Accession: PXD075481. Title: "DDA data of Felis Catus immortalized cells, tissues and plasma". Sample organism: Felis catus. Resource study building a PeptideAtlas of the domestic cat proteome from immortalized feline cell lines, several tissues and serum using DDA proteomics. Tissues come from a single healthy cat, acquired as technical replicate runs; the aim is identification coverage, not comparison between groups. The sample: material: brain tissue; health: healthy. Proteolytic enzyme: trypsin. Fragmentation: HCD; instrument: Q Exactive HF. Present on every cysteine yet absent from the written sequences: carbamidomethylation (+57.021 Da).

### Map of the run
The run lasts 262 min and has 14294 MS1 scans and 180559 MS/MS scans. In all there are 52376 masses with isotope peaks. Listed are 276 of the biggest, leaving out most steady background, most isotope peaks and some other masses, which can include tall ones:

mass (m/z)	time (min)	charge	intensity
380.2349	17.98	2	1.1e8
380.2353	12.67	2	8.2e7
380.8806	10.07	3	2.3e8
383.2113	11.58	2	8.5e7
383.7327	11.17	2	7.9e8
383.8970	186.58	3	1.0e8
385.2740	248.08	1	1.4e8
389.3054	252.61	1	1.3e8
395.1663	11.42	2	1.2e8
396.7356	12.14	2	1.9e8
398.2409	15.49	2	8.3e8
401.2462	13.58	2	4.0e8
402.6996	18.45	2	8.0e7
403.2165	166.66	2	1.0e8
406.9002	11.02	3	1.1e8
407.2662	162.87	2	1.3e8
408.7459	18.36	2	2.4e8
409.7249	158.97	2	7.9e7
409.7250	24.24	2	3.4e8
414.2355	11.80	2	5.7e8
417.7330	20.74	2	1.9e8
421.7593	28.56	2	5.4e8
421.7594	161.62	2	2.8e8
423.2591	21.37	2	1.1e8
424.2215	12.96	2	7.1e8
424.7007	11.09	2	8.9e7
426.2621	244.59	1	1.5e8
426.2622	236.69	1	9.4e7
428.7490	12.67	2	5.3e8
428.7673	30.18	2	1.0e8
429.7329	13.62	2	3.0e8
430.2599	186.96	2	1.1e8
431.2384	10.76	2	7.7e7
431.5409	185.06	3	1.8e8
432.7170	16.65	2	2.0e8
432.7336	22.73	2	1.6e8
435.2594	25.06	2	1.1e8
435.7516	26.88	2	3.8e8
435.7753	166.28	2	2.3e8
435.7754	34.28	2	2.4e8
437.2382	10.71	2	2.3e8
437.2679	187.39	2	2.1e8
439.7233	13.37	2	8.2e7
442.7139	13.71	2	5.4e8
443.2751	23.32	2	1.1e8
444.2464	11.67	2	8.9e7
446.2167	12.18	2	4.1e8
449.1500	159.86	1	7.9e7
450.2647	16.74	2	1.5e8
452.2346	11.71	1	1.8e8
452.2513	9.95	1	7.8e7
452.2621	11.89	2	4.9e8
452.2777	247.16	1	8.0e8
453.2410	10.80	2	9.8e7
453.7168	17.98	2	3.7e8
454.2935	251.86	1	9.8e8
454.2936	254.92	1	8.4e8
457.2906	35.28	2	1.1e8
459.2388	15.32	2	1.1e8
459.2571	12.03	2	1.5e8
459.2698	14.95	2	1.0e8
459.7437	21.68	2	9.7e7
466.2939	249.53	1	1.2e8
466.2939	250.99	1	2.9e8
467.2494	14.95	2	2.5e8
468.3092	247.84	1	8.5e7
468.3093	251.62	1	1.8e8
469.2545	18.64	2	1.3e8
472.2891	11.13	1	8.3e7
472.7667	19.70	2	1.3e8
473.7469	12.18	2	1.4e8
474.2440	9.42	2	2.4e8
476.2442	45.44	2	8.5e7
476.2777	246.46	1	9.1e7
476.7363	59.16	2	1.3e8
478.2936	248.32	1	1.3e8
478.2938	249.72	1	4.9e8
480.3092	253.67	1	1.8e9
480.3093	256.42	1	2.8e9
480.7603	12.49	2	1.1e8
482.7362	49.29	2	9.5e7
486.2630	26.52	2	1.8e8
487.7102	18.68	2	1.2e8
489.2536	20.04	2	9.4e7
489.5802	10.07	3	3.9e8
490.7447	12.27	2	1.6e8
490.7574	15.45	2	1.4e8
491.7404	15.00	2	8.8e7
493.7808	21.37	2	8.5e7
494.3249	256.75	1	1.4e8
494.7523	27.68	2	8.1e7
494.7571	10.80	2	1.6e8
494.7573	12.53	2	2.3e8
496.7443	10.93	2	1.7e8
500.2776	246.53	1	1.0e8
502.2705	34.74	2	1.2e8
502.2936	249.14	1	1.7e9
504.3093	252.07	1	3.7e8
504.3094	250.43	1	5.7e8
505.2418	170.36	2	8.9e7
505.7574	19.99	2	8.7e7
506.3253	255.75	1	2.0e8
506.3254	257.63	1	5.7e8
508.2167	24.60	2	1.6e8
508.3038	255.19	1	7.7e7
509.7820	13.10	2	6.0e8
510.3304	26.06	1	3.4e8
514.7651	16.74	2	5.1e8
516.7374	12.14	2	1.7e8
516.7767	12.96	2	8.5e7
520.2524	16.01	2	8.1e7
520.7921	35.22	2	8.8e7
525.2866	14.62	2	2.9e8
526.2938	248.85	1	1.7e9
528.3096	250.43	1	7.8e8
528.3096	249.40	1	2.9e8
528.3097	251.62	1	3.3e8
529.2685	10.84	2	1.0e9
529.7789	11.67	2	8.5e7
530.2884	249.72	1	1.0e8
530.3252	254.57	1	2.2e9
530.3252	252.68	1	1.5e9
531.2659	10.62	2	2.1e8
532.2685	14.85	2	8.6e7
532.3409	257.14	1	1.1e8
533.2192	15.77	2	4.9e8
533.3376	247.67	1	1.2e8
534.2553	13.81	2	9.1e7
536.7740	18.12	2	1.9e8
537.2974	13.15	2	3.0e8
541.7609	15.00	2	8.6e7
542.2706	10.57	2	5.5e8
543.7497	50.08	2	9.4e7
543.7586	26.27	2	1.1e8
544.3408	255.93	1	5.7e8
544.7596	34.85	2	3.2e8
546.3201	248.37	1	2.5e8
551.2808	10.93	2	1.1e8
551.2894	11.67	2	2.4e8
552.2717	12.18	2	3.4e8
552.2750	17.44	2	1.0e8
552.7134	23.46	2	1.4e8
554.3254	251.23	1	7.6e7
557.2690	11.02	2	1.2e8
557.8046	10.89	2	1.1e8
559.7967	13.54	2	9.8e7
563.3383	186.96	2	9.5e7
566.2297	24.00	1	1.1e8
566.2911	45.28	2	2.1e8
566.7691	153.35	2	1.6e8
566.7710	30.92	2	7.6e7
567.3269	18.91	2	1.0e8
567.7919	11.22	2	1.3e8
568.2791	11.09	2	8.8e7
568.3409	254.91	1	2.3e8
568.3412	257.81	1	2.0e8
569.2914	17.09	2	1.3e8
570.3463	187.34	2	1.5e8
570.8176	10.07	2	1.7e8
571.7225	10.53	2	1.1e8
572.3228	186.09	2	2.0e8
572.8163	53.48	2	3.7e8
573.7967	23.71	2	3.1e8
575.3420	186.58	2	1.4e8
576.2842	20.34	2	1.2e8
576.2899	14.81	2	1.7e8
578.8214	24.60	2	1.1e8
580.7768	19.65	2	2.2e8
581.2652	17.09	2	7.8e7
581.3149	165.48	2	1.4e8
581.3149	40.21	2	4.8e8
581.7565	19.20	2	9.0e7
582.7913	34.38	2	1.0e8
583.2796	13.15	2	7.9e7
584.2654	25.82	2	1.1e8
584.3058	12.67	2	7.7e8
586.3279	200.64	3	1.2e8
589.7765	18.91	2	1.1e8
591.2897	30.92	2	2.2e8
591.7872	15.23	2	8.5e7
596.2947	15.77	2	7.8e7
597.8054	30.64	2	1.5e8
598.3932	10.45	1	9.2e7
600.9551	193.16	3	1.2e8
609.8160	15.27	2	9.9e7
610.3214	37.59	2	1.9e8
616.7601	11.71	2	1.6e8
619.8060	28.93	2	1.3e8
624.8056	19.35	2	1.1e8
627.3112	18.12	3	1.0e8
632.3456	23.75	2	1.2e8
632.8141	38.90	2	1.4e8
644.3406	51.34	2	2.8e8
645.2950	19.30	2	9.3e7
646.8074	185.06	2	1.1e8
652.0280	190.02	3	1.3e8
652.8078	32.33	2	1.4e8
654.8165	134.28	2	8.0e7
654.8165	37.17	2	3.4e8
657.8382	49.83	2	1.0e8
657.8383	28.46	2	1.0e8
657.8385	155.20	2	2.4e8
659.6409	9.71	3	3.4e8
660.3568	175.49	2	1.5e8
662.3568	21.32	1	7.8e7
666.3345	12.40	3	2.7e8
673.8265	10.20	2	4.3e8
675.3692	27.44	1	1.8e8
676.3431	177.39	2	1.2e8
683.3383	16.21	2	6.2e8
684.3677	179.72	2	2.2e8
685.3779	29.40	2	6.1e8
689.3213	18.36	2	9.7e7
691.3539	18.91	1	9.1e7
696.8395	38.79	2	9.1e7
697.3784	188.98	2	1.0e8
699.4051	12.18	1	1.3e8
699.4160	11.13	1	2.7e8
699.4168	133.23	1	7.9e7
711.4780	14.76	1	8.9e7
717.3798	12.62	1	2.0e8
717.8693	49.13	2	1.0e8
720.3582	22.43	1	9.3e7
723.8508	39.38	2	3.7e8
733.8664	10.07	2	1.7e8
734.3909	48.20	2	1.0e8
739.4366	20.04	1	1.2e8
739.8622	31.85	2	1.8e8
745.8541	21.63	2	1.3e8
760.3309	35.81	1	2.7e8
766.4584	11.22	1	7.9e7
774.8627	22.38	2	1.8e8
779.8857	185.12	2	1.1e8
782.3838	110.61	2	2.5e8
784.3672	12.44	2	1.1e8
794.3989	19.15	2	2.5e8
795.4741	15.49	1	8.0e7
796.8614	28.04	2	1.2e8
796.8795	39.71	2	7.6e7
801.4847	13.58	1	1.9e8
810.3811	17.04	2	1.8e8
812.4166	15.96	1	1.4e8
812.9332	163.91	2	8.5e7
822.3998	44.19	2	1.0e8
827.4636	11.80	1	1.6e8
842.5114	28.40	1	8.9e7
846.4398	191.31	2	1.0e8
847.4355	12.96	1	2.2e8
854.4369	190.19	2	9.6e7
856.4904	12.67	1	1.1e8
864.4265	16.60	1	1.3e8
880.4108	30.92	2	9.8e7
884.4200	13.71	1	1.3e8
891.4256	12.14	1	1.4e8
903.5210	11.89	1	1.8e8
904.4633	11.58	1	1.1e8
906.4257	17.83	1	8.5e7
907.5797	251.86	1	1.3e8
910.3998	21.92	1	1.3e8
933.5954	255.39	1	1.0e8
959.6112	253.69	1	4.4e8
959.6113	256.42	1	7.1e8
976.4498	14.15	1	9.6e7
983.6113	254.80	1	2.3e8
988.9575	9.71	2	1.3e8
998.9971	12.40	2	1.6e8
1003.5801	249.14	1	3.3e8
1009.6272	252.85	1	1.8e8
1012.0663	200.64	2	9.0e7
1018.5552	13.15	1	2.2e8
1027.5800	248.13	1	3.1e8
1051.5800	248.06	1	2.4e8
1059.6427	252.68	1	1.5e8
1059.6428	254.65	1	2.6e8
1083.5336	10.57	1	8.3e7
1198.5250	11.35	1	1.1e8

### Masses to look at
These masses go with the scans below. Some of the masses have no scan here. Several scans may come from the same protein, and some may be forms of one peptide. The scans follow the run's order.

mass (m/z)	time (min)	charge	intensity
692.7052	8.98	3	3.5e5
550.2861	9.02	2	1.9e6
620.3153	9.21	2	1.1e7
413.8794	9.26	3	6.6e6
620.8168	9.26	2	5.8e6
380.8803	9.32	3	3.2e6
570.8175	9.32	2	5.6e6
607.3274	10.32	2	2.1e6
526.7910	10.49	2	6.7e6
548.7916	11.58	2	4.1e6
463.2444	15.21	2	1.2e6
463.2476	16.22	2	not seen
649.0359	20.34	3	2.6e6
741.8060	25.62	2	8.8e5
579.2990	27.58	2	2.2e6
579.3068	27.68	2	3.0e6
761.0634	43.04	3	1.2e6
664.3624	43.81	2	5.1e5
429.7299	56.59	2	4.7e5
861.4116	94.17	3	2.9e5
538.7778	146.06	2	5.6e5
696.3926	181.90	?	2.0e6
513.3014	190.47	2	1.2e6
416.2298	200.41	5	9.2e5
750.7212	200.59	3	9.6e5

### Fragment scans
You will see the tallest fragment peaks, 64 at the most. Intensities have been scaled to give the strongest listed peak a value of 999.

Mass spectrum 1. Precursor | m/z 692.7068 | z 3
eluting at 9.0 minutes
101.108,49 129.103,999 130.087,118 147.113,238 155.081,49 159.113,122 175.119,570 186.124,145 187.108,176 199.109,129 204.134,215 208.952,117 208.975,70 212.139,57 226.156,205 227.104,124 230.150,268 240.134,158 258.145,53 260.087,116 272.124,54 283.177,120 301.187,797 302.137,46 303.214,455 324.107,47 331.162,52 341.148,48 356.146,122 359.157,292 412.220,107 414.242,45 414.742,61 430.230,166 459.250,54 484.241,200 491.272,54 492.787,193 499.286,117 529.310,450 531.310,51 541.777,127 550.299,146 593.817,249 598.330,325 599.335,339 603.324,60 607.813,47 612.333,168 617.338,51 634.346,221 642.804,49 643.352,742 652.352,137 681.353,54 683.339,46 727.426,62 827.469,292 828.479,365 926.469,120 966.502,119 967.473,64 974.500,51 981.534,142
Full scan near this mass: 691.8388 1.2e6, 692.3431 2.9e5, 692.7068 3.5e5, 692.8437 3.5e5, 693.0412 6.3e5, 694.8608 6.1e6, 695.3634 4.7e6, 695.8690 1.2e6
Proposed peptides:
#1 KPEEKPKEEPGKEAPTPGK [very strong, 99%]
Explained peaks:
| m/z | ion |
|---|---|
| 101.11 | a1 |
| 129.10 | y1-18 |
| 130.09 | y1-17 |
| 147.11 | y1 |
| 186.12 | y2-18 |
| 187.11 | y2-17 |
| 204.13 | y2 |
| 226.16 | b2 |
| 283.18 | y3-18 |
| 301.19 | y3 |
| 356.15 | internal-PEE |
| 412.22 | internal-EPGK |
| 414.24 | y8^2+ |
| 484.24 | b4 |
| 491.27 | y10^2+ |
| 499.29 | y5 |
| 612.33 | b5 |
| 681.35 | y7-18 |
| 827.47 | y8 |
| 974.50 | y18^2+ |
| 981.53 | y10 |

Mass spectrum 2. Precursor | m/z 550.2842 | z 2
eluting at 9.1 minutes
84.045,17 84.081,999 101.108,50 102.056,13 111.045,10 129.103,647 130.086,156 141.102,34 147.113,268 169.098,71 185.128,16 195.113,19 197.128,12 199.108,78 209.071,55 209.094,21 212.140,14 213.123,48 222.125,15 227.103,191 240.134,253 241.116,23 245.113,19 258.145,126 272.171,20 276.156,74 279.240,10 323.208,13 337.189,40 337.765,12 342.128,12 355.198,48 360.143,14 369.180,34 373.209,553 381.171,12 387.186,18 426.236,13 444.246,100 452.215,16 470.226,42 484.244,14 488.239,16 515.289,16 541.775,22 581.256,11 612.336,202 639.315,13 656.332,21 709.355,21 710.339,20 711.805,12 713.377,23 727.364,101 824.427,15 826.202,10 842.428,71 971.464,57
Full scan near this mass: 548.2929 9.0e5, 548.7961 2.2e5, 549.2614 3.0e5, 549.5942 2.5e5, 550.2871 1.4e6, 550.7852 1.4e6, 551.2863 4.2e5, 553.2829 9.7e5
Proposed peptides:
#1 KEETPAAPEK [very strong, 99%]
Explained peaks:
| m/z | ion |
|---|---|
| 84.05 | imm. E-18 |
| 84.08 | imm. K-17 |
| 101.11 | a1 |
| 102.06 | imm. E |
| 129.10 | y1-18 |
| 130.09 | y1-17 |
| 141.10 | internal-PA-28 |
| 147.11 | y1 |
| 169.10 | internal-PA |
| 199.11 | internal-TP |
| 209.09 | internal-PE-18 |
| 227.10 | internal-PE |
| 240.13 | b2-18 |
| 241.12 | b2-17 |
| 258.15 | b2 |
| 276.16 | y2 |
| 337.19 | internal-PAAP |
| 342.13 | internal-EET-18 |
| 355.20 | y3-18 |
| 360.14 | internal-EET |
| 369.18 | b3-18 |
| 373.21 | y3 |
| 387.19 | b3 |
| 426.24 | y4-18 |
| 444.25 | y4 |
| 470.23 | b4-18 |
| 488.24 | b4 |
| 515.29 | y5 |
| 541.78 | precursor-17^2+ |
| 612.34 | y6 |
| 656.33 | b6 |
| 709.36 | b7-18 |
| 710.34 | b7-17 |
| 713.38 | y7 |
| 727.36 | b7 |
| 842.43 | y8 |
| 971.46 | y9 |

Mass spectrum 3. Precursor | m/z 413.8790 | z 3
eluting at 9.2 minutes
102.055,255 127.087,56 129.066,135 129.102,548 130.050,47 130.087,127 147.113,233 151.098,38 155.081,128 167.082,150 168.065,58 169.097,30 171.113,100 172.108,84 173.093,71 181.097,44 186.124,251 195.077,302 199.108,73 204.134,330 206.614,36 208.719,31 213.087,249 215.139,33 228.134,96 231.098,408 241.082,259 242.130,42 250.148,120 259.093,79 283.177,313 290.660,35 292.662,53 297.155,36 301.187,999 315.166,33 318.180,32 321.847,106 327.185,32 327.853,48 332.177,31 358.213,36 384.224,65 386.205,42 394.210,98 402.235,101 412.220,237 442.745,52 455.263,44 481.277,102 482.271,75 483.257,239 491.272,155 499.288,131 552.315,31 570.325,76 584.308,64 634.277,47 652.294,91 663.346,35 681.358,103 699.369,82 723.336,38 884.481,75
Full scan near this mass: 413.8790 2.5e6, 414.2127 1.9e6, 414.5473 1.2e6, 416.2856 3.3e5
Against scan 1, the neutral mass is about 836.48 Da lighter. The peaks in common include scan 1's y1, y2, y3, y5 and y10^2+.
Proposed peptides:
#1 EEPGKEAPTPGK [very strong, 99%]
Explained peaks:
| m/z | ion |
|---|---|
| 102.06 | a1 |
| 127.09 | internal-PG-28 |
| 129.10 | y1-18 |
| 130.09 | y1-17 |
| 147.11 | y1 |
| 151.10 | y3^2+ |
| 155.08 | internal-PG |
| 169.10 | internal-AP |
| 171.11 | internal-PT-28 |
| 181.10 | internal-PT-18 |
| 186.12 | y2-18 |
| 199.11 | internal-PT |
| 204.13 | y2 |
| 231.10 | a2 |
| 241.08 | b2-18 |
| 250.15 | y5^2+ |
| 259.09 | b2 |
| 283.18 | y3-18 |
| 297.16 | internal-GKE-18 |
| 301.19 | y3 |
| 315.17 | internal-GKE |
| 327.85 | y10^3+ |
| 384.22 | y4-18 |
| 386.21 | internal-GKEA |
| 402.24 | y4 |
| 412.22 | internal-EPGK |
| 442.75 | y9^2+ |
| 481.28 | y5-18 |
| 483.26 | internal-PGKEA |
| 491.27 | y10^2+ |
| 499.29 | y5 |
| 552.32 | y6-18 |
| 570.33 | y6 |
| 652.29 | b6-18 |
| 681.36 | y7-18 |
| 699.37 | y7 |
| 723.34 | b7-18 |
| 884.48 | y9 |

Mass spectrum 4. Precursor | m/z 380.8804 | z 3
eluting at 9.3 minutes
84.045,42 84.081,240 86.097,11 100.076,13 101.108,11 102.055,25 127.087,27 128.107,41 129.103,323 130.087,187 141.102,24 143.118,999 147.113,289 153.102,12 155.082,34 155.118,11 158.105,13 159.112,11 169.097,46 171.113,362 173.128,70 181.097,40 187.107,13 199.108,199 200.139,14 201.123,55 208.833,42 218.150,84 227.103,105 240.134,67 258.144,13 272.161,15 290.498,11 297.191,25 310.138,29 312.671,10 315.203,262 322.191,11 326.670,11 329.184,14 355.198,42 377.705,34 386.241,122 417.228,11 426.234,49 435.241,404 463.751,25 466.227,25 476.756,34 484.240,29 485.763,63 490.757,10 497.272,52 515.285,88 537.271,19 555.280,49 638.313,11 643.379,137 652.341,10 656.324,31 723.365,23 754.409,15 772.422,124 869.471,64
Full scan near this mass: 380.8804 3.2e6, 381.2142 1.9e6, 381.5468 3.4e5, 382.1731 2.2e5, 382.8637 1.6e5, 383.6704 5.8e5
Proposed peptides:
#1 AVTPEKEAPAK [very strong, 99%]
Explained peaks:
| m/z | ion |
|---|---|
| 84.05 | imm. E-18 |
| 84.08 | imm. K-17 |
| 101.11 | imm. K |
| 102.06 | imm. E |
| 129.10 | y1-18 |
| 130.09 | y1-17 |
| 141.10 | internal-AP-28 |
| 143.12 | a2 |
| 147.11 | y1 |
| 153.10 | b2-18 |
| 158.11 | y3^2+ |
| 169.10 | internal-AP |
| 171.11 | b2 |
| 181.10 | internal-TP-18 |
| 199.11 | internal-TP |
| 200.14 | y2-18 |
| 201.12 | y2-17 |
| 218.15 | y2 |
| 227.10 | internal-PE |
| 240.13 | internal-APA |
| 258.14 | y5^2+ |
| 272.16 | b3 |
| 290.50 | y8^3+ |
| 297.19 | y3-18 |
| 315.20 | y3 |
| 322.19 | y6^2+ |
| 329.18 | internal-KEA |
| 355.20 | internal-PEK |
| 377.71 | y7-18^2+ |
| 386.24 | y4 |
| 426.23 | y8-18^2+ |
| 435.24 | y8^2+ |
| 476.76 | y9-18^2+ |
| 484.24 | internal-PEKE |
| 485.76 | y9^2+ |
| 497.27 | y5-18 |
| 515.29 | y5 |
| 555.28 | internal-PEKEA |
| 643.38 | y6 |
| 754.41 | y7-18 |
| 772.42 | y7 |
| 869.47 | y8 |

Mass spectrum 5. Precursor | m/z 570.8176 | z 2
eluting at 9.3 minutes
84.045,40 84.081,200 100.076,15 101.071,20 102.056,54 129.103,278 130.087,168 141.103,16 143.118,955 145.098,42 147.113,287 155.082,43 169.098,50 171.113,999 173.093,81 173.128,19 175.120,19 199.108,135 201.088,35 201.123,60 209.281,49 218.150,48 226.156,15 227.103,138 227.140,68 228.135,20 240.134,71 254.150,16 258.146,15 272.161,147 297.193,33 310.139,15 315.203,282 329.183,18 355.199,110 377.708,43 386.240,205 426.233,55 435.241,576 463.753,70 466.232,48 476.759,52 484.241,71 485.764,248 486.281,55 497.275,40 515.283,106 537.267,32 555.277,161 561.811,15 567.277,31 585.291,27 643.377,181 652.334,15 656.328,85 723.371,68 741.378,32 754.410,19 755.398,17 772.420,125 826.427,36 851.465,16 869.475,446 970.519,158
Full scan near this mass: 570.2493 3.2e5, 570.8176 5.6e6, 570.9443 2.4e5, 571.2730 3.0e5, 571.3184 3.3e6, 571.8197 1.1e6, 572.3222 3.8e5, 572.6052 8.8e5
Same neutral mass as scan 4, in a different charge state and at about the same time. The peaks in common include scan 4's y4, y5, y5^2+, y6, y7, y8, y8^2+ and y9^2+.
Proposed peptides:
#1 AVTPEKEAPAK [very strong, 99%]
Explained peaks:
| m/z | ion |
|---|---|
| 84.05 | imm. E-18 |
| 84.08 | imm. K-17 |
| 102.06 | imm. E |
| 129.10 | y1-18 |
| 130.09 | y1-17 |
| 141.10 | internal-AP-28 |
| 143.12 | a2 |
| 147.11 | y1 |
| 169.10 | internal-AP |
| 171.11 | b2 |
| 173.09 | internal-EA-28 |
| 199.11 | internal-TP |
| 201.09 | internal-EA |
| 201.12 | y2-17 |
| 218.15 | y2 |
| 227.10 | internal-PE |
| 240.13 | internal-APA |
| 254.15 | b3-18 |
| 258.15 | y5^2+ |
| 272.16 | b3 |
| 297.19 | y3-18 |
| 315.20 | y3 |
| 329.18 | internal-KEA |
| 355.20 | internal-PEK |
| 377.71 | y7-18^2+ |
| 386.24 | y4 |
| 426.23 | y8-18^2+ |
| 435.24 | y8^2+ |
| 476.76 | y9-18^2+ |
| 484.24 | internal-PEKE |
| 485.76 | y9^2+ |
| 497.28 | y5-18 |
| 515.28 | y5 |
| 555.28 | internal-PEKEA |
| 561.81 | precursor-18^2+ |
| 643.38 | y6 |
| 652.33 | internal-PEKEAP |
| 754.41 | y7-18 |
| 755.40 | b7 |
| 772.42 | y7 |
| 826.43 | b8 |
| 851.47 | y8-18 |
| 869.48 | y8 |
| 970.52 | y9 |

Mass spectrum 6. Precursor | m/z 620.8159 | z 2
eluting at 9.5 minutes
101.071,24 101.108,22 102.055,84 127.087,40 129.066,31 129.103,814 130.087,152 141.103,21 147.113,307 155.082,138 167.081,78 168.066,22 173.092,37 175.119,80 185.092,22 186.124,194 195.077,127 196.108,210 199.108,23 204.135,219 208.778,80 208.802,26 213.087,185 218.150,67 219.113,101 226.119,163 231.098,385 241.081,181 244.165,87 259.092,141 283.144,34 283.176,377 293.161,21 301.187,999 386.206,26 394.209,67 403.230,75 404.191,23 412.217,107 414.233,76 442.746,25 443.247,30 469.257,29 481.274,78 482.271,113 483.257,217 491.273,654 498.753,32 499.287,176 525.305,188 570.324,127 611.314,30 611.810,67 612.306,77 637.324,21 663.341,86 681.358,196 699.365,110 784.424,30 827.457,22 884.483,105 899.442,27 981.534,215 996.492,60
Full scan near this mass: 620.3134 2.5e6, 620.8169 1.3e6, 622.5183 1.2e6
Proposed peptides:
#1 EEPGKEAPTPGK as its M+1 isotope [very strong, 99%]
Explained peaks:
| m/z | ion |
|---|---|
| 101.11 | imm. K |
| 102.06 | a1 |
| 127.09 | internal-PG-28 |
| 129.10 | y1-18 |
| 130.09 | y1-17 |
| 147.11 | y1 |
| 155.08 | internal-PG |
| 186.12 | y2-18 |
| 199.11 | internal-PT |
| 204.14 | y2 |
| 231.10 | a2 |
| 241.08 | b2-18 |
| 259.09 | b2 |
| 283.18 | y3-18 |
| 301.19 | y3 |
| 386.21 | internal-GKEA |
| 412.22 | internal-EPGK |
| 414.23 | y8^2+ |
| 442.75 | y9^2+ |
| 443.25 | y9^2+ iso1 |
| 481.27 | y5-18 |
| 482.27 | y10-18^2+ |
| 483.26 | internal-PGKEA |
| 491.27 | y10^2+ |
| 499.29 | y5 |
| 570.32 | y6 |
| 611.31 | precursor-18^2+ |
| 611.81 | precursor-18^2+ iso1 |
| 612.31 | precursor-18^2+ iso2 |
| 681.36 | y7-18 |
| 699.37 | y7 |
| 827.46 | y8 |
| 884.48 | y9 |
| 981.53 | y10 |

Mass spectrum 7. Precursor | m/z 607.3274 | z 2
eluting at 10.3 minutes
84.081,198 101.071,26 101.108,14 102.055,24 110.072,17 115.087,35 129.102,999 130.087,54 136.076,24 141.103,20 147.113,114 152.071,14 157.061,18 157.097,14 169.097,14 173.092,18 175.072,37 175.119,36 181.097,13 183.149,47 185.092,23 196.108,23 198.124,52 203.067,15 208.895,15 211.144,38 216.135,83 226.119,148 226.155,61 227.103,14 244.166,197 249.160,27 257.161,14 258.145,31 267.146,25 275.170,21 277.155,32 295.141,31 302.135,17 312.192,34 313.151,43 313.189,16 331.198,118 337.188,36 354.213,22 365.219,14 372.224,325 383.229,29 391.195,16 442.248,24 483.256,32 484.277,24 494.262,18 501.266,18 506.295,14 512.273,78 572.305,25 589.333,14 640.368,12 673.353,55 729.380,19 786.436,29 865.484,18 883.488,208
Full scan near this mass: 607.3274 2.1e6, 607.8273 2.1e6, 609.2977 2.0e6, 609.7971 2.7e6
Proposed peptides:
#1 DSKPLTAEPQK [very strong, 99%]
Explained peaks:
| m/z | ion |
|---|---|
| 84.08 | imm. K-17 |
| 101.07 | imm. Q |
| 101.11 | imm. K |
| 102.06 | imm. E |
| 129.10 | y1-18 |
| 130.09 | y1-17 |
| 147.11 | y1 |
| 175.07 | a2 |
| 203.07 | b2 |
| 257.16 | y2-18 |
| 258.15 | y2-17 |
| 275.17 | y2 |
| 302.14 | internal-TAE |
| 312.19 | internal-PLT |
| 313.15 | b3-18 |
| 313.19 | internal-SKP |
| 354.21 | y3-18 |
| 372.22 | y3 |
| 383.23 | internal-PLTA |
| 442.25 | y8^2+ |
| 483.26 | y4-18 |
| 501.27 | y4 |
| 506.30 | y9^2+ |
| 512.27 | internal-PLTAE |
| 572.31 | y5 |
| 673.35 | y6 |
| 786.44 | y7 |
| 865.48 | y8-18 |
| 883.49 | y8 |

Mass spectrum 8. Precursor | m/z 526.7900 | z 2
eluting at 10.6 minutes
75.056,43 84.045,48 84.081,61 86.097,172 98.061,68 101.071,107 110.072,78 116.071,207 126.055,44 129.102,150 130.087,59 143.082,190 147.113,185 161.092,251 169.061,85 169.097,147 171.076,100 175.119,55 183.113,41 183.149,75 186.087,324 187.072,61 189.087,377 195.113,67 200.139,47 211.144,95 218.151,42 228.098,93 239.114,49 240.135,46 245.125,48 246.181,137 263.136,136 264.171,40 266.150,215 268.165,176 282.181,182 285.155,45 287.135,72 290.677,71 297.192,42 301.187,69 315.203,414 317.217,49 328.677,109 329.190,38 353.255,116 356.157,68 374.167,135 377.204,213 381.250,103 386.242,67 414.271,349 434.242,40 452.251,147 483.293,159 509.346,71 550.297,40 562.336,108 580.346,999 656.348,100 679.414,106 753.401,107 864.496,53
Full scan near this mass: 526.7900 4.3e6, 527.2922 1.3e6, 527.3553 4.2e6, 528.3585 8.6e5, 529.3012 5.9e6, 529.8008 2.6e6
Proposed peptides:
#1 STGQVPPAPAK [very strong, 99%]
Explained peaks:
| m/z | ion |
|---|---|
| 84.05 | imm. Q-17 |
| 84.08 | imm. K-17 |
| 101.07 | imm. Q |
| 129.10 | y1-18 |
| 130.09 | y1-17 |
| 147.11 | y1 |
| 161.09 | a2 |
| 171.08 | b2-18 |
| 189.09 | b2 |
| 200.14 | y2-18 |
| 218.15 | y2 |
| 228.10 | b3-18 |
| 240.14 | internal-APA |
| 266.15 | internal-PPA |
| 285.16 | internal-GQV |
| 287.14 | internal-TGQ |
| 290.68 | y6^2+ |
| 297.19 | y3-18 |
| 315.20 | y3 |
| 356.16 | b4-18 |
| 374.17 | b4 |
| 386.24 | y4 |
| 434.24 | internal-PPAPA |
| 483.29 | y5 |
| 580.35 | y6 |
| 679.41 | y7 |
| 864.50 | y9 |

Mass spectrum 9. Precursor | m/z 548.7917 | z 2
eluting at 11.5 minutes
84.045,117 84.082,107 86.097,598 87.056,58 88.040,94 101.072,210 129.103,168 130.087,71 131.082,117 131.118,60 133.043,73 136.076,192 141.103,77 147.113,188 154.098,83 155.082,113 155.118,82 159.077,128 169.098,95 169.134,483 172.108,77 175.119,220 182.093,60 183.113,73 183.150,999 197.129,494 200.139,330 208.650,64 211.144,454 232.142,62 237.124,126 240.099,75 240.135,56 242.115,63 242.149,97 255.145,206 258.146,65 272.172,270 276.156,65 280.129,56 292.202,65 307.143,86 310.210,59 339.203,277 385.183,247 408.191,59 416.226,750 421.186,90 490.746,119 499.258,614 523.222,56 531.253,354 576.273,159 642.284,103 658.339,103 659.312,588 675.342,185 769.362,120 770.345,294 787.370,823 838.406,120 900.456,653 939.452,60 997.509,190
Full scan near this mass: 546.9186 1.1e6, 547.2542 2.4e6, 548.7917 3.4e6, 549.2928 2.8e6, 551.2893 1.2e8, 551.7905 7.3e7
Proposed peptides:
#1 VPLQQDGSPR [very strong, 99%]
Explained peaks:
| m/z | ion |
|---|---|
| 84.05 | imm. Q-17 |
| 86.10 | imm. L/I |
| 88.04 | imm. D |
| 101.07 | imm. Q |
| 169.13 | a2 |
| 175.12 | y1 |
| 183.15 | internal-PL-28 |
| 197.13 | b2 |
| 211.14 | internal-PL |
| 242.12 | internal-GSP |
| 242.15 | internal-LQ |
| 255.15 | y2-17 |
| 272.17 | y2 |
| 292.20 | b3-18 |
| 310.21 | b3 |
| 339.20 | internal-PLQ |
| 385.18 | y7-18^2+ |
| 416.23 | y4 |
| 490.75 | y9-17^2+ |
| 499.26 | y9^2+ |
| 531.25 | y5 |
| 642.28 | y6-17 |
| 659.31 | y6 |
| 769.36 | y7-18 |
| 770.35 | y7-17 |
| 787.37 | y7 |
| 900.46 | y8 |
| 997.51 | y9 |
Probable co-eluting peptide: SATYVNTEGR/2 at m/z 549.27, with b2 159.08, y2 232.14, y5 576.27, y6 675.34, y7 838.41, y8 939.45

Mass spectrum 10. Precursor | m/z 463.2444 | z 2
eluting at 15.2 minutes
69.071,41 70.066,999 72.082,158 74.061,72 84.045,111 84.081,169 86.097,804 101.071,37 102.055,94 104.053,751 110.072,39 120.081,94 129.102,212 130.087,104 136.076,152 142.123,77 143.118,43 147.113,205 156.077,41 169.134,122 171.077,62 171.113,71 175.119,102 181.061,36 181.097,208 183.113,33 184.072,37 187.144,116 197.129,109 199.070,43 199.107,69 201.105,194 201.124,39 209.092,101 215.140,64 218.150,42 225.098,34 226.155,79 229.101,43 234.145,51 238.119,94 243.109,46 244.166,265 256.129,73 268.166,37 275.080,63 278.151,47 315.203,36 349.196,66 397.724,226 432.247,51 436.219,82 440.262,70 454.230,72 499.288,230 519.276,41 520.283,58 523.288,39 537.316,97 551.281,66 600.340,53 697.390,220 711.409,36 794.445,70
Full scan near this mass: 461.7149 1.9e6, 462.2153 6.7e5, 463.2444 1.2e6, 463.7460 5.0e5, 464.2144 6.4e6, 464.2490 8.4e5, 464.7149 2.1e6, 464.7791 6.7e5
Proposed peptides:
#1 MPPTPSAPK [very strong, 99%]
Explained peaks:
| m/z | ion |
|---|---|
| 70.07 | imm. P |
| 74.06 | imm. T |
| 84.08 | imm. K-17 |
| 104.05 | imm. M |
| 129.10 | y1-18 |
| 130.09 | y1-17 |
| 147.11 | y1 |
| 171.11 | internal-PT-28 |
| 181.10 | internal-PT-18 |
| 199.11 | internal-PT |
| 201.11 | a2 |
| 226.16 | y2-18 |
| 229.10 | b2 |
| 238.12 | internal-PSA-18 |
| 244.17 | y2 |
| 256.13 | internal-PSA |
| 315.20 | y3 |
| 349.20 | y7^2+ |
| 397.72 | y8^2+ |
| 454.23 | internal-PTPSA |
| 499.29 | y5 |
| 551.28 | internal-PPTPSA |
| 600.34 | y6 |
| 697.39 | y7 |
| 794.45 | y8 |

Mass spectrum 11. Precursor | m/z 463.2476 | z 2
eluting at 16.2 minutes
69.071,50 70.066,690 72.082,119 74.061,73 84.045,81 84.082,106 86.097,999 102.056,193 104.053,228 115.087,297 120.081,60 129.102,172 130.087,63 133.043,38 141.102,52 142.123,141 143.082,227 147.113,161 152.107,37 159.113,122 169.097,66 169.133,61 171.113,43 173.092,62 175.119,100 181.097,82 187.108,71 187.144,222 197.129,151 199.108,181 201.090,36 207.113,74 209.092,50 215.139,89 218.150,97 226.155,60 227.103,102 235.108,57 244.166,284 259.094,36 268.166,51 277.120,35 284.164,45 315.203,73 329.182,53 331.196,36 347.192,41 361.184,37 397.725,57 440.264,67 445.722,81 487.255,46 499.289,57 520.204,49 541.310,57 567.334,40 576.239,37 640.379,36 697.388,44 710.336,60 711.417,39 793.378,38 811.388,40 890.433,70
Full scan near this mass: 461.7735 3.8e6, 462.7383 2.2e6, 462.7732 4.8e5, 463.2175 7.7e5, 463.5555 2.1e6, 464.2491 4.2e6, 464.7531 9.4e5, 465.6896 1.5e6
The same precursor as scan 10. Recurring here: that scan's y1, y2, y3, y5, y7 and y8^2+.
Proposed peptides:
#1 MPPTPSAPK [very strong, 99%]
Explained peaks:
| m/z | ion |
|---|---|
| 70.07 | imm. P |
| 74.06 | imm. T |
| 84.08 | imm. K-17 |
| 104.05 | imm. M |
| 129.10 | y1-18 |
| 130.09 | y1-17 |
| 147.11 | y1 |
| 226.16 | y2-18 |
| 244.17 | y2 |
| 315.20 | y3 |
| 397.73 | y8^2+ |
| 499.29 | y5 |
| 697.39 | y7 |

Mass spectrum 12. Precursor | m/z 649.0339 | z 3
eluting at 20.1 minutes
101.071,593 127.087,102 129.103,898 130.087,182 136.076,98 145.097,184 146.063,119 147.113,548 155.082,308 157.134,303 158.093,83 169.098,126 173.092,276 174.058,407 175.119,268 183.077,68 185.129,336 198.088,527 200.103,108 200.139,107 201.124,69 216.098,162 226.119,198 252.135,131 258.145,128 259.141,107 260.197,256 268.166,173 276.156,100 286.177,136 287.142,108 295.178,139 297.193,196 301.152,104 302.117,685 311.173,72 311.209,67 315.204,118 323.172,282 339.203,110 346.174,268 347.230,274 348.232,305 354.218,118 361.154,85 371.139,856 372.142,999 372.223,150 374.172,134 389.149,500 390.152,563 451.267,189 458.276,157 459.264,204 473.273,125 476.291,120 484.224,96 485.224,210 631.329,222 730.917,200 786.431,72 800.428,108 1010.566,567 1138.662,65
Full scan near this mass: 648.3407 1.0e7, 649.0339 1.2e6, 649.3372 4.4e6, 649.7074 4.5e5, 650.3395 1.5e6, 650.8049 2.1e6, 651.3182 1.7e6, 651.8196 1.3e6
Proposed peptides:
#1 LATAQPGPAKPLAQQTGPAK [very strong, 99%]
Explained peaks:
| m/z | ion |
|---|---|
| 101.07 | imm. Q |
| 129.10 | y1-18 |
| 130.09 | y1-17 |
| 147.11 | y1 |
| 157.13 | a2 |
| 185.13 | b2 |
| 200.14 | y2-18 |
| 201.12 | y2-17 |
| 226.12 | internal-GPA |
| 252.14 | internal-PGP |
| 268.17 | b3-18 |
| 286.18 | b3 |
| 297.19 | y3-18 |
| 301.15 | internal-TAQ |
| 315.20 | y3 |
| 323.17 | internal-PGPA |
| 339.20 | b4-18 |
| 372.22 | y4 |
| 451.27 | internal-PGPAK |
| 459.26 | b10-18^2+ |
| 473.27 | y5 |
| 730.92 | y15^2+ |
| 786.43 | y16-17^2+ |
| 800.43 | y8 |
| 1010.57 | y10 |
| 1138.66 | y11 |

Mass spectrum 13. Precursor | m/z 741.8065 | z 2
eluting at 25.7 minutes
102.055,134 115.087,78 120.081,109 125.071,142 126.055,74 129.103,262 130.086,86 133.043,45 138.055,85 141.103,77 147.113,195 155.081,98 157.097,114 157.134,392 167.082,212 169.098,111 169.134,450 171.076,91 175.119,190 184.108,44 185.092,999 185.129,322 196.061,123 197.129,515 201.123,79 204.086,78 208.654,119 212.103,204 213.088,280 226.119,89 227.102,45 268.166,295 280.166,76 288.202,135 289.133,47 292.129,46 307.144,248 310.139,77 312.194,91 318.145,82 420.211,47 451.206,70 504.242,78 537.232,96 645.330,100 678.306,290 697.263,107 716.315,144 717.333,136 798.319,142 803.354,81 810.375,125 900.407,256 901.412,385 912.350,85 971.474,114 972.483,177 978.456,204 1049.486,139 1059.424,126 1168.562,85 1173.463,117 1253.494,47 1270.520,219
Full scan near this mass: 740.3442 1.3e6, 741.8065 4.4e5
Proposed peptides:
#1 DPPNFNTCTECK [very strong, 99%]
Explained peaks:
| m/z | ion |
|---|---|
| 102.06 | imm. E |
| 120.08 | imm. F |
| 129.10 | y1-18 |
| 130.09 | y1-17 |
| 133.04 | imm. C(cam) |
| 147.11 | y1 |
| 185.09 | a2 |
| 213.09 | b2 |
| 289.13 | y2-18 |
| 292.13 | b3-18 |
| 307.14 | y2 |
| 310.14 | b3 |
| 537.23 | y4 |
| 697.26 | y5 |
| 798.32 | y6 |
| 912.35 | y7 |
| 1059.42 | y8 |
| 1173.46 | y9 |
| 1253.49 | y10-17 |
| 1270.52 | y10 |

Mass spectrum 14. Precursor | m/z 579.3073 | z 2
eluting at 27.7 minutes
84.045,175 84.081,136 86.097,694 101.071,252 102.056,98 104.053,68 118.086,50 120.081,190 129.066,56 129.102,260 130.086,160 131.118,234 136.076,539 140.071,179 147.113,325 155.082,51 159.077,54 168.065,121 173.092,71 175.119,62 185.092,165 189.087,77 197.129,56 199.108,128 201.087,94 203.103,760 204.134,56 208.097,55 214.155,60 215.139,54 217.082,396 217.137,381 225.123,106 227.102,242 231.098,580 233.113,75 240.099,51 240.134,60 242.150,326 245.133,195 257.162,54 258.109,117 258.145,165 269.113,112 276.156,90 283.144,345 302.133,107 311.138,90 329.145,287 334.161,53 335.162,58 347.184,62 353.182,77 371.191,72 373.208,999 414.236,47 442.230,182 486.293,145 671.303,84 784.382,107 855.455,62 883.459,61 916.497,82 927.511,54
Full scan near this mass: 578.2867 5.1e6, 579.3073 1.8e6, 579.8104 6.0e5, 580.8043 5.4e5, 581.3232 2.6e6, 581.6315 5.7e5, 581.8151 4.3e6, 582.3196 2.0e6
Proposed peptides:
#1 TEAEQIIPEK [very strong, 99%]
Explained peaks:
| m/z | ion |
|---|---|
| 84.05 | imm. E-18 |
| 84.08 | imm. K-17 |
| 86.10 | imm. L/I |
| 101.07 | imm. Q |
| 102.06 | imm. E |
| 129.10 | y1-18 |
| 130.09 | y1-17 |
| 147.11 | y1 |
| 203.10 | a2 |
| 231.10 | b2 |
| 258.15 | y2-18 |
| 276.16 | y2 |
| 302.13 | b3 |
| 329.15 | internal-AEQ |
| 353.18 | internal-EQI-18 |
| 371.19 | internal-EQI |
| 373.21 | y3 |
| 442.23 | internal-AEQI |
| 486.29 | y4 |
| 927.51 | y8 |

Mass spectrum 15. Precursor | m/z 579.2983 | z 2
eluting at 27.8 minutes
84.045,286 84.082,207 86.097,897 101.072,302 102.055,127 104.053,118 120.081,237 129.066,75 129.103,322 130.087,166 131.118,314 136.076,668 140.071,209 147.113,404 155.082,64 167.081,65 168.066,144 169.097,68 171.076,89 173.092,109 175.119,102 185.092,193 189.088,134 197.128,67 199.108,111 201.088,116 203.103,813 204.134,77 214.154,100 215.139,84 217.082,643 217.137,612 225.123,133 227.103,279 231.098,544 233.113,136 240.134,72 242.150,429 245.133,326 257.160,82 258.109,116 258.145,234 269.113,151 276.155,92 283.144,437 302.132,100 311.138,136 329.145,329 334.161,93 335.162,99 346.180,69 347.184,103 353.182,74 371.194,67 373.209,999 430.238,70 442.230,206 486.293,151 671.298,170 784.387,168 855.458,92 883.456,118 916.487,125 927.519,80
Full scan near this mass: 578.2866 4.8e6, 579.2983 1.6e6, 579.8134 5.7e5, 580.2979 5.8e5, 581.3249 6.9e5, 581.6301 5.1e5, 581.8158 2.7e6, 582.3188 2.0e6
The same precursor as scan 14 and at about the same time. The peaks in common include scan 14's b2, b3, y1, y2, y3, y4 and y8.
Proposed peptides:
#1 TEAEQIIPEK [strong, 90%]
Explained peaks:
| m/z | ion |
|---|---|
| 84.05 | imm. E-18 |
| 84.08 | imm. K-17 |
| 86.10 | imm. L/I |
| 101.07 | imm. Q |
| 102.06 | imm. E |
| 129.10 | y1-18 |
| 130.09 | y1-17 |
| 147.11 | y1 |
| 203.10 | a2 |
| 231.10 | b2 |
| 258.15 | y2-18 |
| 276.16 | y2 |
| 302.13 | b3 |
| 329.15 | internal-AEQ |
| 353.18 | internal-EQI-18 |
| 371.19 | internal-EQI |
| 373.21 | y3 |
| 442.23 | internal-AEQI |
| 486.29 | y4 |
| 927.52 | y8 |

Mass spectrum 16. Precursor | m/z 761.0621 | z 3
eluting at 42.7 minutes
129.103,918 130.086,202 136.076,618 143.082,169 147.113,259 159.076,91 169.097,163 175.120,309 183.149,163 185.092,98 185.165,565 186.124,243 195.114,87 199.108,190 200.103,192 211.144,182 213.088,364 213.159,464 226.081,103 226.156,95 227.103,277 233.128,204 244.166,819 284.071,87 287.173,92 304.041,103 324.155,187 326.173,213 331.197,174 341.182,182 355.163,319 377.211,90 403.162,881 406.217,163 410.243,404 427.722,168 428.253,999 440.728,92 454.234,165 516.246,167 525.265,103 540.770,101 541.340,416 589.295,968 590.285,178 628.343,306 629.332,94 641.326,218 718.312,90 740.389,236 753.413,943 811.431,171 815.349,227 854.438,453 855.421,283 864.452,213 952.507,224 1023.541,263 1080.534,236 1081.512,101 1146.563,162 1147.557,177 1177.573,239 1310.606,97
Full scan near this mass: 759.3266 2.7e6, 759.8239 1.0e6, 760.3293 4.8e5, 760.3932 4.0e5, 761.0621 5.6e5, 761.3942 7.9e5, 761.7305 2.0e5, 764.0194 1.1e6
Proposed peptides:
#1 TGKPAADVASSSSVAAQPDIPSPK [very strong, 99%]
Explained peaks:
| m/z | ion |
|---|---|
| 129.10 | y1-18 |
| 130.09 | y1-17 |
| 147.11 | y1 |
| 159.08 | b2 |
| 226.16 | y2-18 |
| 244.17 | y2 |
| 287.17 | b3 |
| 326.17 | internal-PDI |
| 331.20 | y3 |
| 355.16 | internal-PAAD |
| 377.21 | y7^2+ |
| 406.22 | b9^2+ |
| 410.24 | y4-18 |
| 428.25 | y4 |
| 440.73 | b10-18^2+ |
| 525.27 | internal-PAADVA |
| 541.34 | y5 |
| 641.33 | b7 |
| 740.39 | b8 |
| 753.41 | y7 |
| 811.43 | b9 |
| 864.45 | y8-17 |
| 952.51 | y9 |
| 1023.54 | y10 |

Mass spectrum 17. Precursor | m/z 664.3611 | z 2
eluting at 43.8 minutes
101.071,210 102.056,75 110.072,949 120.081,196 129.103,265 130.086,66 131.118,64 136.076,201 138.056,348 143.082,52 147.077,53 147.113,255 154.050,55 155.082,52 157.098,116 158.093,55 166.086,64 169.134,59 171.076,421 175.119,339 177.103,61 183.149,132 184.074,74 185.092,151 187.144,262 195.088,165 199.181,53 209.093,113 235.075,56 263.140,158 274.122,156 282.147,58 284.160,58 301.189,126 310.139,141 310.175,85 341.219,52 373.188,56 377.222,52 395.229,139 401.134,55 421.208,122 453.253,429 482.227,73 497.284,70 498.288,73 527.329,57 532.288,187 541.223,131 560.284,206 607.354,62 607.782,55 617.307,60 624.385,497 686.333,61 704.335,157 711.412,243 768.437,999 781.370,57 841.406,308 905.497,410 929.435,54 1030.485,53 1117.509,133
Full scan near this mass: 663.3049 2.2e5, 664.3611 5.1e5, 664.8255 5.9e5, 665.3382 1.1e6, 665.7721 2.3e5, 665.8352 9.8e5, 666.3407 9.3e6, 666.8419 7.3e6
Proposed peptides:
#1 [Gln->pyro-Glu]-QPTIHGSPPLAAR [very strong, 99%]
Explained peaks:
| m/z | ion |
|---|---|
| 101.07 | imm. Q |
| 110.07 | imm. H |
| 143.08 | internal-AA |
| 157.10 | internal-SP-28 |
| 158.09 | y1-17 |
| 175.12 | y1 |
| 185.09 | internal-SP |
| 195.09 | internal-HG |
| 209.09 | b2 |
| 282.15 | a3 |
| 310.14 | b3 |
| 395.23 | internal-SPPL |
| 453.25 | y9^2+ |
| 527.33 | y5 |
| 532.29 | a5 |
| 560.28 | b5 |
| 607.35 | y6-17 |
| 617.31 | b6 |
| 624.39 | y6 |
| 686.33 | b7-18 |
| 704.34 | b7 |
| 711.41 | y7 |
| 768.44 | y8 |
| 905.50 | y9 |

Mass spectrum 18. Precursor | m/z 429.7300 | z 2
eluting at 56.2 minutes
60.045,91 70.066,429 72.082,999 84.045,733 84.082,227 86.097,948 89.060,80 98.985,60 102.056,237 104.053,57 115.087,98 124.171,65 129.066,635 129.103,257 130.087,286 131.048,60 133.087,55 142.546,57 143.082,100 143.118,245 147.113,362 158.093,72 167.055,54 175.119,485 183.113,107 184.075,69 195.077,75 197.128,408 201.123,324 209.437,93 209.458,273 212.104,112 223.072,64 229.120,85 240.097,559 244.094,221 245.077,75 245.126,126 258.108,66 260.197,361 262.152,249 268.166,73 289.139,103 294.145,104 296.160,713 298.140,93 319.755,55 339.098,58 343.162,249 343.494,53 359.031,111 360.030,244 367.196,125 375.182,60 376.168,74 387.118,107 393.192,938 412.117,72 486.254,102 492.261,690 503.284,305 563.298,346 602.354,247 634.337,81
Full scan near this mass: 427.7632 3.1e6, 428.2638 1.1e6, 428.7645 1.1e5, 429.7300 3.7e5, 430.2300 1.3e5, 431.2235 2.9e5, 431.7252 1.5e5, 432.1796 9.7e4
Proposed peptides:
#1 [Gln->pyro-Glu]-QIAAVMSR [very strong, 99%]
Explained peaks:
| m/z | ion |
|---|---|
| 60.05 | imm. S |
| 72.08 | imm. V |
| 84.05 | a1 |
| 86.10 | imm. L/I |
| 104.05 | imm. M |
| 115.09 | internal-AA-28 |
| 143.08 | internal-AA |
| 158.09 | y1-17 |
| 175.12 | y1 |
| 197.13 | a2 |
| 245.13 | y2-17 |
| 262.15 | y2 |
| 268.17 | a3 |
| 296.16 | b3 |
| 367.20 | b4 |
| 375.18 | y3-18 |
| 376.17 | y3-17 |
| 393.19 | y3 |
| 492.26 | y4 |
| 563.30 | y5 |
| 634.34 | y6 |

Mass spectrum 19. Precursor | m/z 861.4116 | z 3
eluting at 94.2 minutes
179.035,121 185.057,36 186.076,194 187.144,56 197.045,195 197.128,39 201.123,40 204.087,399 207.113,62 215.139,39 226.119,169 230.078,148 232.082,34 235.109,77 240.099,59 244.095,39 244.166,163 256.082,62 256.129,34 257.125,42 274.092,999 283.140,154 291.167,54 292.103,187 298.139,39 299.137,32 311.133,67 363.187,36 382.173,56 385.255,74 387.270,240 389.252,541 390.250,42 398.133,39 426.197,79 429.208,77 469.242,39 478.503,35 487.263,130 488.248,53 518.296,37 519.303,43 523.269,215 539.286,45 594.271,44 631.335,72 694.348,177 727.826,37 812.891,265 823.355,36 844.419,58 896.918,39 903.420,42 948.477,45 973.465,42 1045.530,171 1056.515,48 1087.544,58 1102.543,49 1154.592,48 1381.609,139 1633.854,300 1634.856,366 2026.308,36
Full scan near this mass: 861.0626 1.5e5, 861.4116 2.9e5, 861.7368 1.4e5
Proposed peptides: no confident match

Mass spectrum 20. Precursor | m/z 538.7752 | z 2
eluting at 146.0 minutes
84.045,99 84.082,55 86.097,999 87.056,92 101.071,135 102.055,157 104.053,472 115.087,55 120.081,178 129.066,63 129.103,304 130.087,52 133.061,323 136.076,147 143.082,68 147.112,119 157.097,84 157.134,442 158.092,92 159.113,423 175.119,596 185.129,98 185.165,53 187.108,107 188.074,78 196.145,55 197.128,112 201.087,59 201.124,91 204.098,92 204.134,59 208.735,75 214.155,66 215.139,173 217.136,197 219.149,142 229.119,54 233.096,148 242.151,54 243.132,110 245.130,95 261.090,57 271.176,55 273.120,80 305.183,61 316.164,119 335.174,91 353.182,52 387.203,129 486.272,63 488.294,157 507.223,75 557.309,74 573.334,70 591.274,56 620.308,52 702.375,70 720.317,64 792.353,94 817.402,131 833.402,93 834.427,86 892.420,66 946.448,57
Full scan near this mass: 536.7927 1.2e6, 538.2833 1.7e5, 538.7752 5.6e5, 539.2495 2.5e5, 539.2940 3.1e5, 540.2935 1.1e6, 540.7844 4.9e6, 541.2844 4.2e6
Proposed peptides:
#1 AISGQLGDMGK [very strong, 99%]
Explained peaks:
| m/z | ion |
|---|---|
| 84.05 | imm. Q-17 |
| 84.08 | imm. K-17 |
| 86.10 | imm. L/I |
| 101.07 | imm. Q |
| 104.05 | imm. M |
| 129.10 | y1-18 |
| 130.09 | y1-17 |
| 147.11 | y1 |
| 157.13 | a2 |
| 185.13 | b2 |
| 187.11 | y2-17 |
| 204.13 | y2 |
| 273.12 | internal-SGQ |
| 335.17 | y3 |
| 507.22 | y5 |
| 620.31 | y6 |
| 892.42 | y9 |
Probable co-eluting peptide: MEDEAVLDR/2 at m/z 539.25, with y1 175.12, b2 261.09, y5 573.33, y6 702.38, y7 817.40, y8 946.45

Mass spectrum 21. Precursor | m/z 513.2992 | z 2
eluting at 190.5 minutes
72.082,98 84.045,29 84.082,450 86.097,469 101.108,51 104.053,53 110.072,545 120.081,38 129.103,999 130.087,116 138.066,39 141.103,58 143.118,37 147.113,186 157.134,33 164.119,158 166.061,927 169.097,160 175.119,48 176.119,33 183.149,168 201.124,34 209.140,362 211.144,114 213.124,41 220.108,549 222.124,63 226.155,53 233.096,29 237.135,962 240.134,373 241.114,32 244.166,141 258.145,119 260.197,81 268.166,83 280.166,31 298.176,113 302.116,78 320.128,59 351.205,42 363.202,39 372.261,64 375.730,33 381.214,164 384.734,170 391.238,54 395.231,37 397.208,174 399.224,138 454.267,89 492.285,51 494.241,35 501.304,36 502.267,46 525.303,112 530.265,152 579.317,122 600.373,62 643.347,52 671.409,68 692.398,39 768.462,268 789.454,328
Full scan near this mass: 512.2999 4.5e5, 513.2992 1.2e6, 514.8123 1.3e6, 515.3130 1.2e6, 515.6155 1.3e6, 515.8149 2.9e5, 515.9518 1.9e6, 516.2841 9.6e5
Proposed peptides:
#1 KEPAVEKPK [very strong, 99%]
Explained peaks:
| m/z | ion |
|---|---|
| 72.08 | imm. V |
| 84.05 | imm. E-18 |
| 84.08 | imm. K-17 |
| 101.11 | a1 |
| 129.10 | y1-18 |
| 130.09 | y1-17 |
| 147.11 | y1 |
| 226.16 | y2-18 |
| 240.13 | b2-18 |
| 244.17 | y2 |
| 258.15 | b2 |
| 372.26 | y3 |
| 375.73 | y7-18^2+ |
| 384.73 | y7^2+ |
| 501.30 | y4 |
| 525.30 | b5 |
| 600.37 | y5 |
| 671.41 | y6 |
| 768.46 | y7 |

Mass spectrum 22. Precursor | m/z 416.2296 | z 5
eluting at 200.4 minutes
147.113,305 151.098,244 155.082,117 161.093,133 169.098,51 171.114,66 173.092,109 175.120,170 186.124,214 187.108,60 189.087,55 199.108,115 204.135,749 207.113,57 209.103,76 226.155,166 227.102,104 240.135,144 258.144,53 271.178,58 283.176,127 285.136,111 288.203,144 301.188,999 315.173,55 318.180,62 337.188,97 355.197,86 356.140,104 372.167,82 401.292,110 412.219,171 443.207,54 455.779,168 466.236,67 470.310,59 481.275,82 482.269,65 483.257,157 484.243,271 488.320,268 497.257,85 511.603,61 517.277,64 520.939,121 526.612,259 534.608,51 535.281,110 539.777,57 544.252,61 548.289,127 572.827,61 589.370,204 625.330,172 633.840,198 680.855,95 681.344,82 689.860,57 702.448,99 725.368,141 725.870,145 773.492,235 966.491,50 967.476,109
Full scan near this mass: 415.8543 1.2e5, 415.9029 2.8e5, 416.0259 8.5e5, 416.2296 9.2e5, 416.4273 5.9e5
Proposed peptides:
#1 KPEEKPKEEPGKEAPTPGK as its M+1 isotope [very strong, 99%]
Explained peaks:
| m/z | ion |
|---|---|
| 147.11 | y1 |
| 151.10 | y3^2+ |
| 155.08 | internal-PG |
| 169.10 | b3-18^2+ |
| 171.11 | internal-PT-28 |
| 186.12 | y2-18 |
| 187.11 | y2-17 |
| 199.11 | internal-PT |
| 204.14 | y2 |
| 226.16 | b2 |
| 227.10 | internal-PE |
| 240.14 | internal-EK-18 |
| 258.14 | internal-EK |
| 283.18 | y3-18 |
| 301.19 | y3 |
| 337.19 | b3-18 |
| 355.20 | b3 |
| 412.22 | internal-EPGK |
| 466.24 | b4-18 |
| 481.28 | y5-18 |
| 483.26 | internal-PGKEA |
| 484.24 | b4 |
| 526.61 | b14^3+ |
| 539.78 | b9-17^2+ |
| 548.29 | b9^2+ |
| 625.33 | b11^2+ |
| 680.86 | b12-17^2+ |

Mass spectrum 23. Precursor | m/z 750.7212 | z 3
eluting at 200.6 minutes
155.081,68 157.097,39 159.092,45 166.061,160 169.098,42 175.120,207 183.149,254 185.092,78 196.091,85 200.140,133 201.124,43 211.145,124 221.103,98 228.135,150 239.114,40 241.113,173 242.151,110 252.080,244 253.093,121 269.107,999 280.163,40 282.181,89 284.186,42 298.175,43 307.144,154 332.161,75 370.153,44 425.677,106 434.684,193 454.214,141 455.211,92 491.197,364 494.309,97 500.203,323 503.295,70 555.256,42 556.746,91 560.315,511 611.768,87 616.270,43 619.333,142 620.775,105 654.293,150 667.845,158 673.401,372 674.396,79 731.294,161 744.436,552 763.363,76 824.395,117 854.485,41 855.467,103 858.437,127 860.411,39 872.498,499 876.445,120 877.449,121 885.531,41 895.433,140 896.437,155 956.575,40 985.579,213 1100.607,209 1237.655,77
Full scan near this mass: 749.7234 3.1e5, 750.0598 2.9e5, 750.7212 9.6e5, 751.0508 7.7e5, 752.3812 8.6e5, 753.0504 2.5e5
Proposed peptides: none found

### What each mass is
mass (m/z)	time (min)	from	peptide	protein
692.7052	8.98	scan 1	KPEEKPKEEPGKEAPTPGK	NEFH
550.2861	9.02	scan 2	KEETPAAPEK	NEFH
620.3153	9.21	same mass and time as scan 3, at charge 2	EEPGKEAPTPGK	NEFH
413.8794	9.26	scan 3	EEPGKEAPTPGK	NEFH
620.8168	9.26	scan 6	EEPGKEAPTPGK as its M+1 isotope	NEFH
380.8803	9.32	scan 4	AVTPEKEAPAK	NEFH
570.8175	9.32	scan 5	AVTPEKEAPAK	NEFH
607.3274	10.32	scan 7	DSKPLTAEPQK	PCLO
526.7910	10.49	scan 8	STGQVPPAPAK	PCLO
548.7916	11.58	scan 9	VPLQQDGSPR	PCLO
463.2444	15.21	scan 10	MPPTPSAPK	PCLO
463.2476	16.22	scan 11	MPPTPSAPK	PCLO
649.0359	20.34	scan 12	LATAQPGPAKPLAQQTGPAK	PCLO
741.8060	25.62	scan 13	DPPNFNTCTECK	PCLO
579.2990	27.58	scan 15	TEAEQIIPEK	PCLO
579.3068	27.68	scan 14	TEAEQIIPEK	PCLO
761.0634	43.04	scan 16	TGKPAADVASSSSVAAQPDIPSPK	PCLO
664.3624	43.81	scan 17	[Gln->pyro-Glu]-QPTIHGSPPLAAR	PCLO
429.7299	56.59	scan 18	[Gln->pyro-Glu]-QIAAVMSR	PCLO
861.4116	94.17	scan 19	unknown	-
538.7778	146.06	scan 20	AISGQLGDMGK	PCLO
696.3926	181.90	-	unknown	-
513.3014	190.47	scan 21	KEPAVEKPK	NEFH
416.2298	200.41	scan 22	KPEEKPKEEPGKEAPTPGK as its M+1 isotope	NEFH
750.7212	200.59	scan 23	unknown	-

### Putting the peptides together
- Scans 1, 2, 3, 4, 5, 6, 21 and 22: 5 peptides of IF rod domain-containing protein (NEFH, A0ABI7ZCU4). These scans cover residues 953-961, 977-987, 1026-1035 and 1047-1065 of its 1098 residues.
- Scans 7, 8, 9, 10, 11, 12, 13, 14, 15, 16, 17, 18 and 20: 11 peptides of Piccolo presynaptic cytomatrix protein (PCLO, A0ABI7YPI8). These scans cover residues 58-65, 230-239, 326-345, 733-745, 784-807, 1007-1017, 1057-1067, 1097-1108, 1139-1158 and 1190-1199 of its 5214 residues.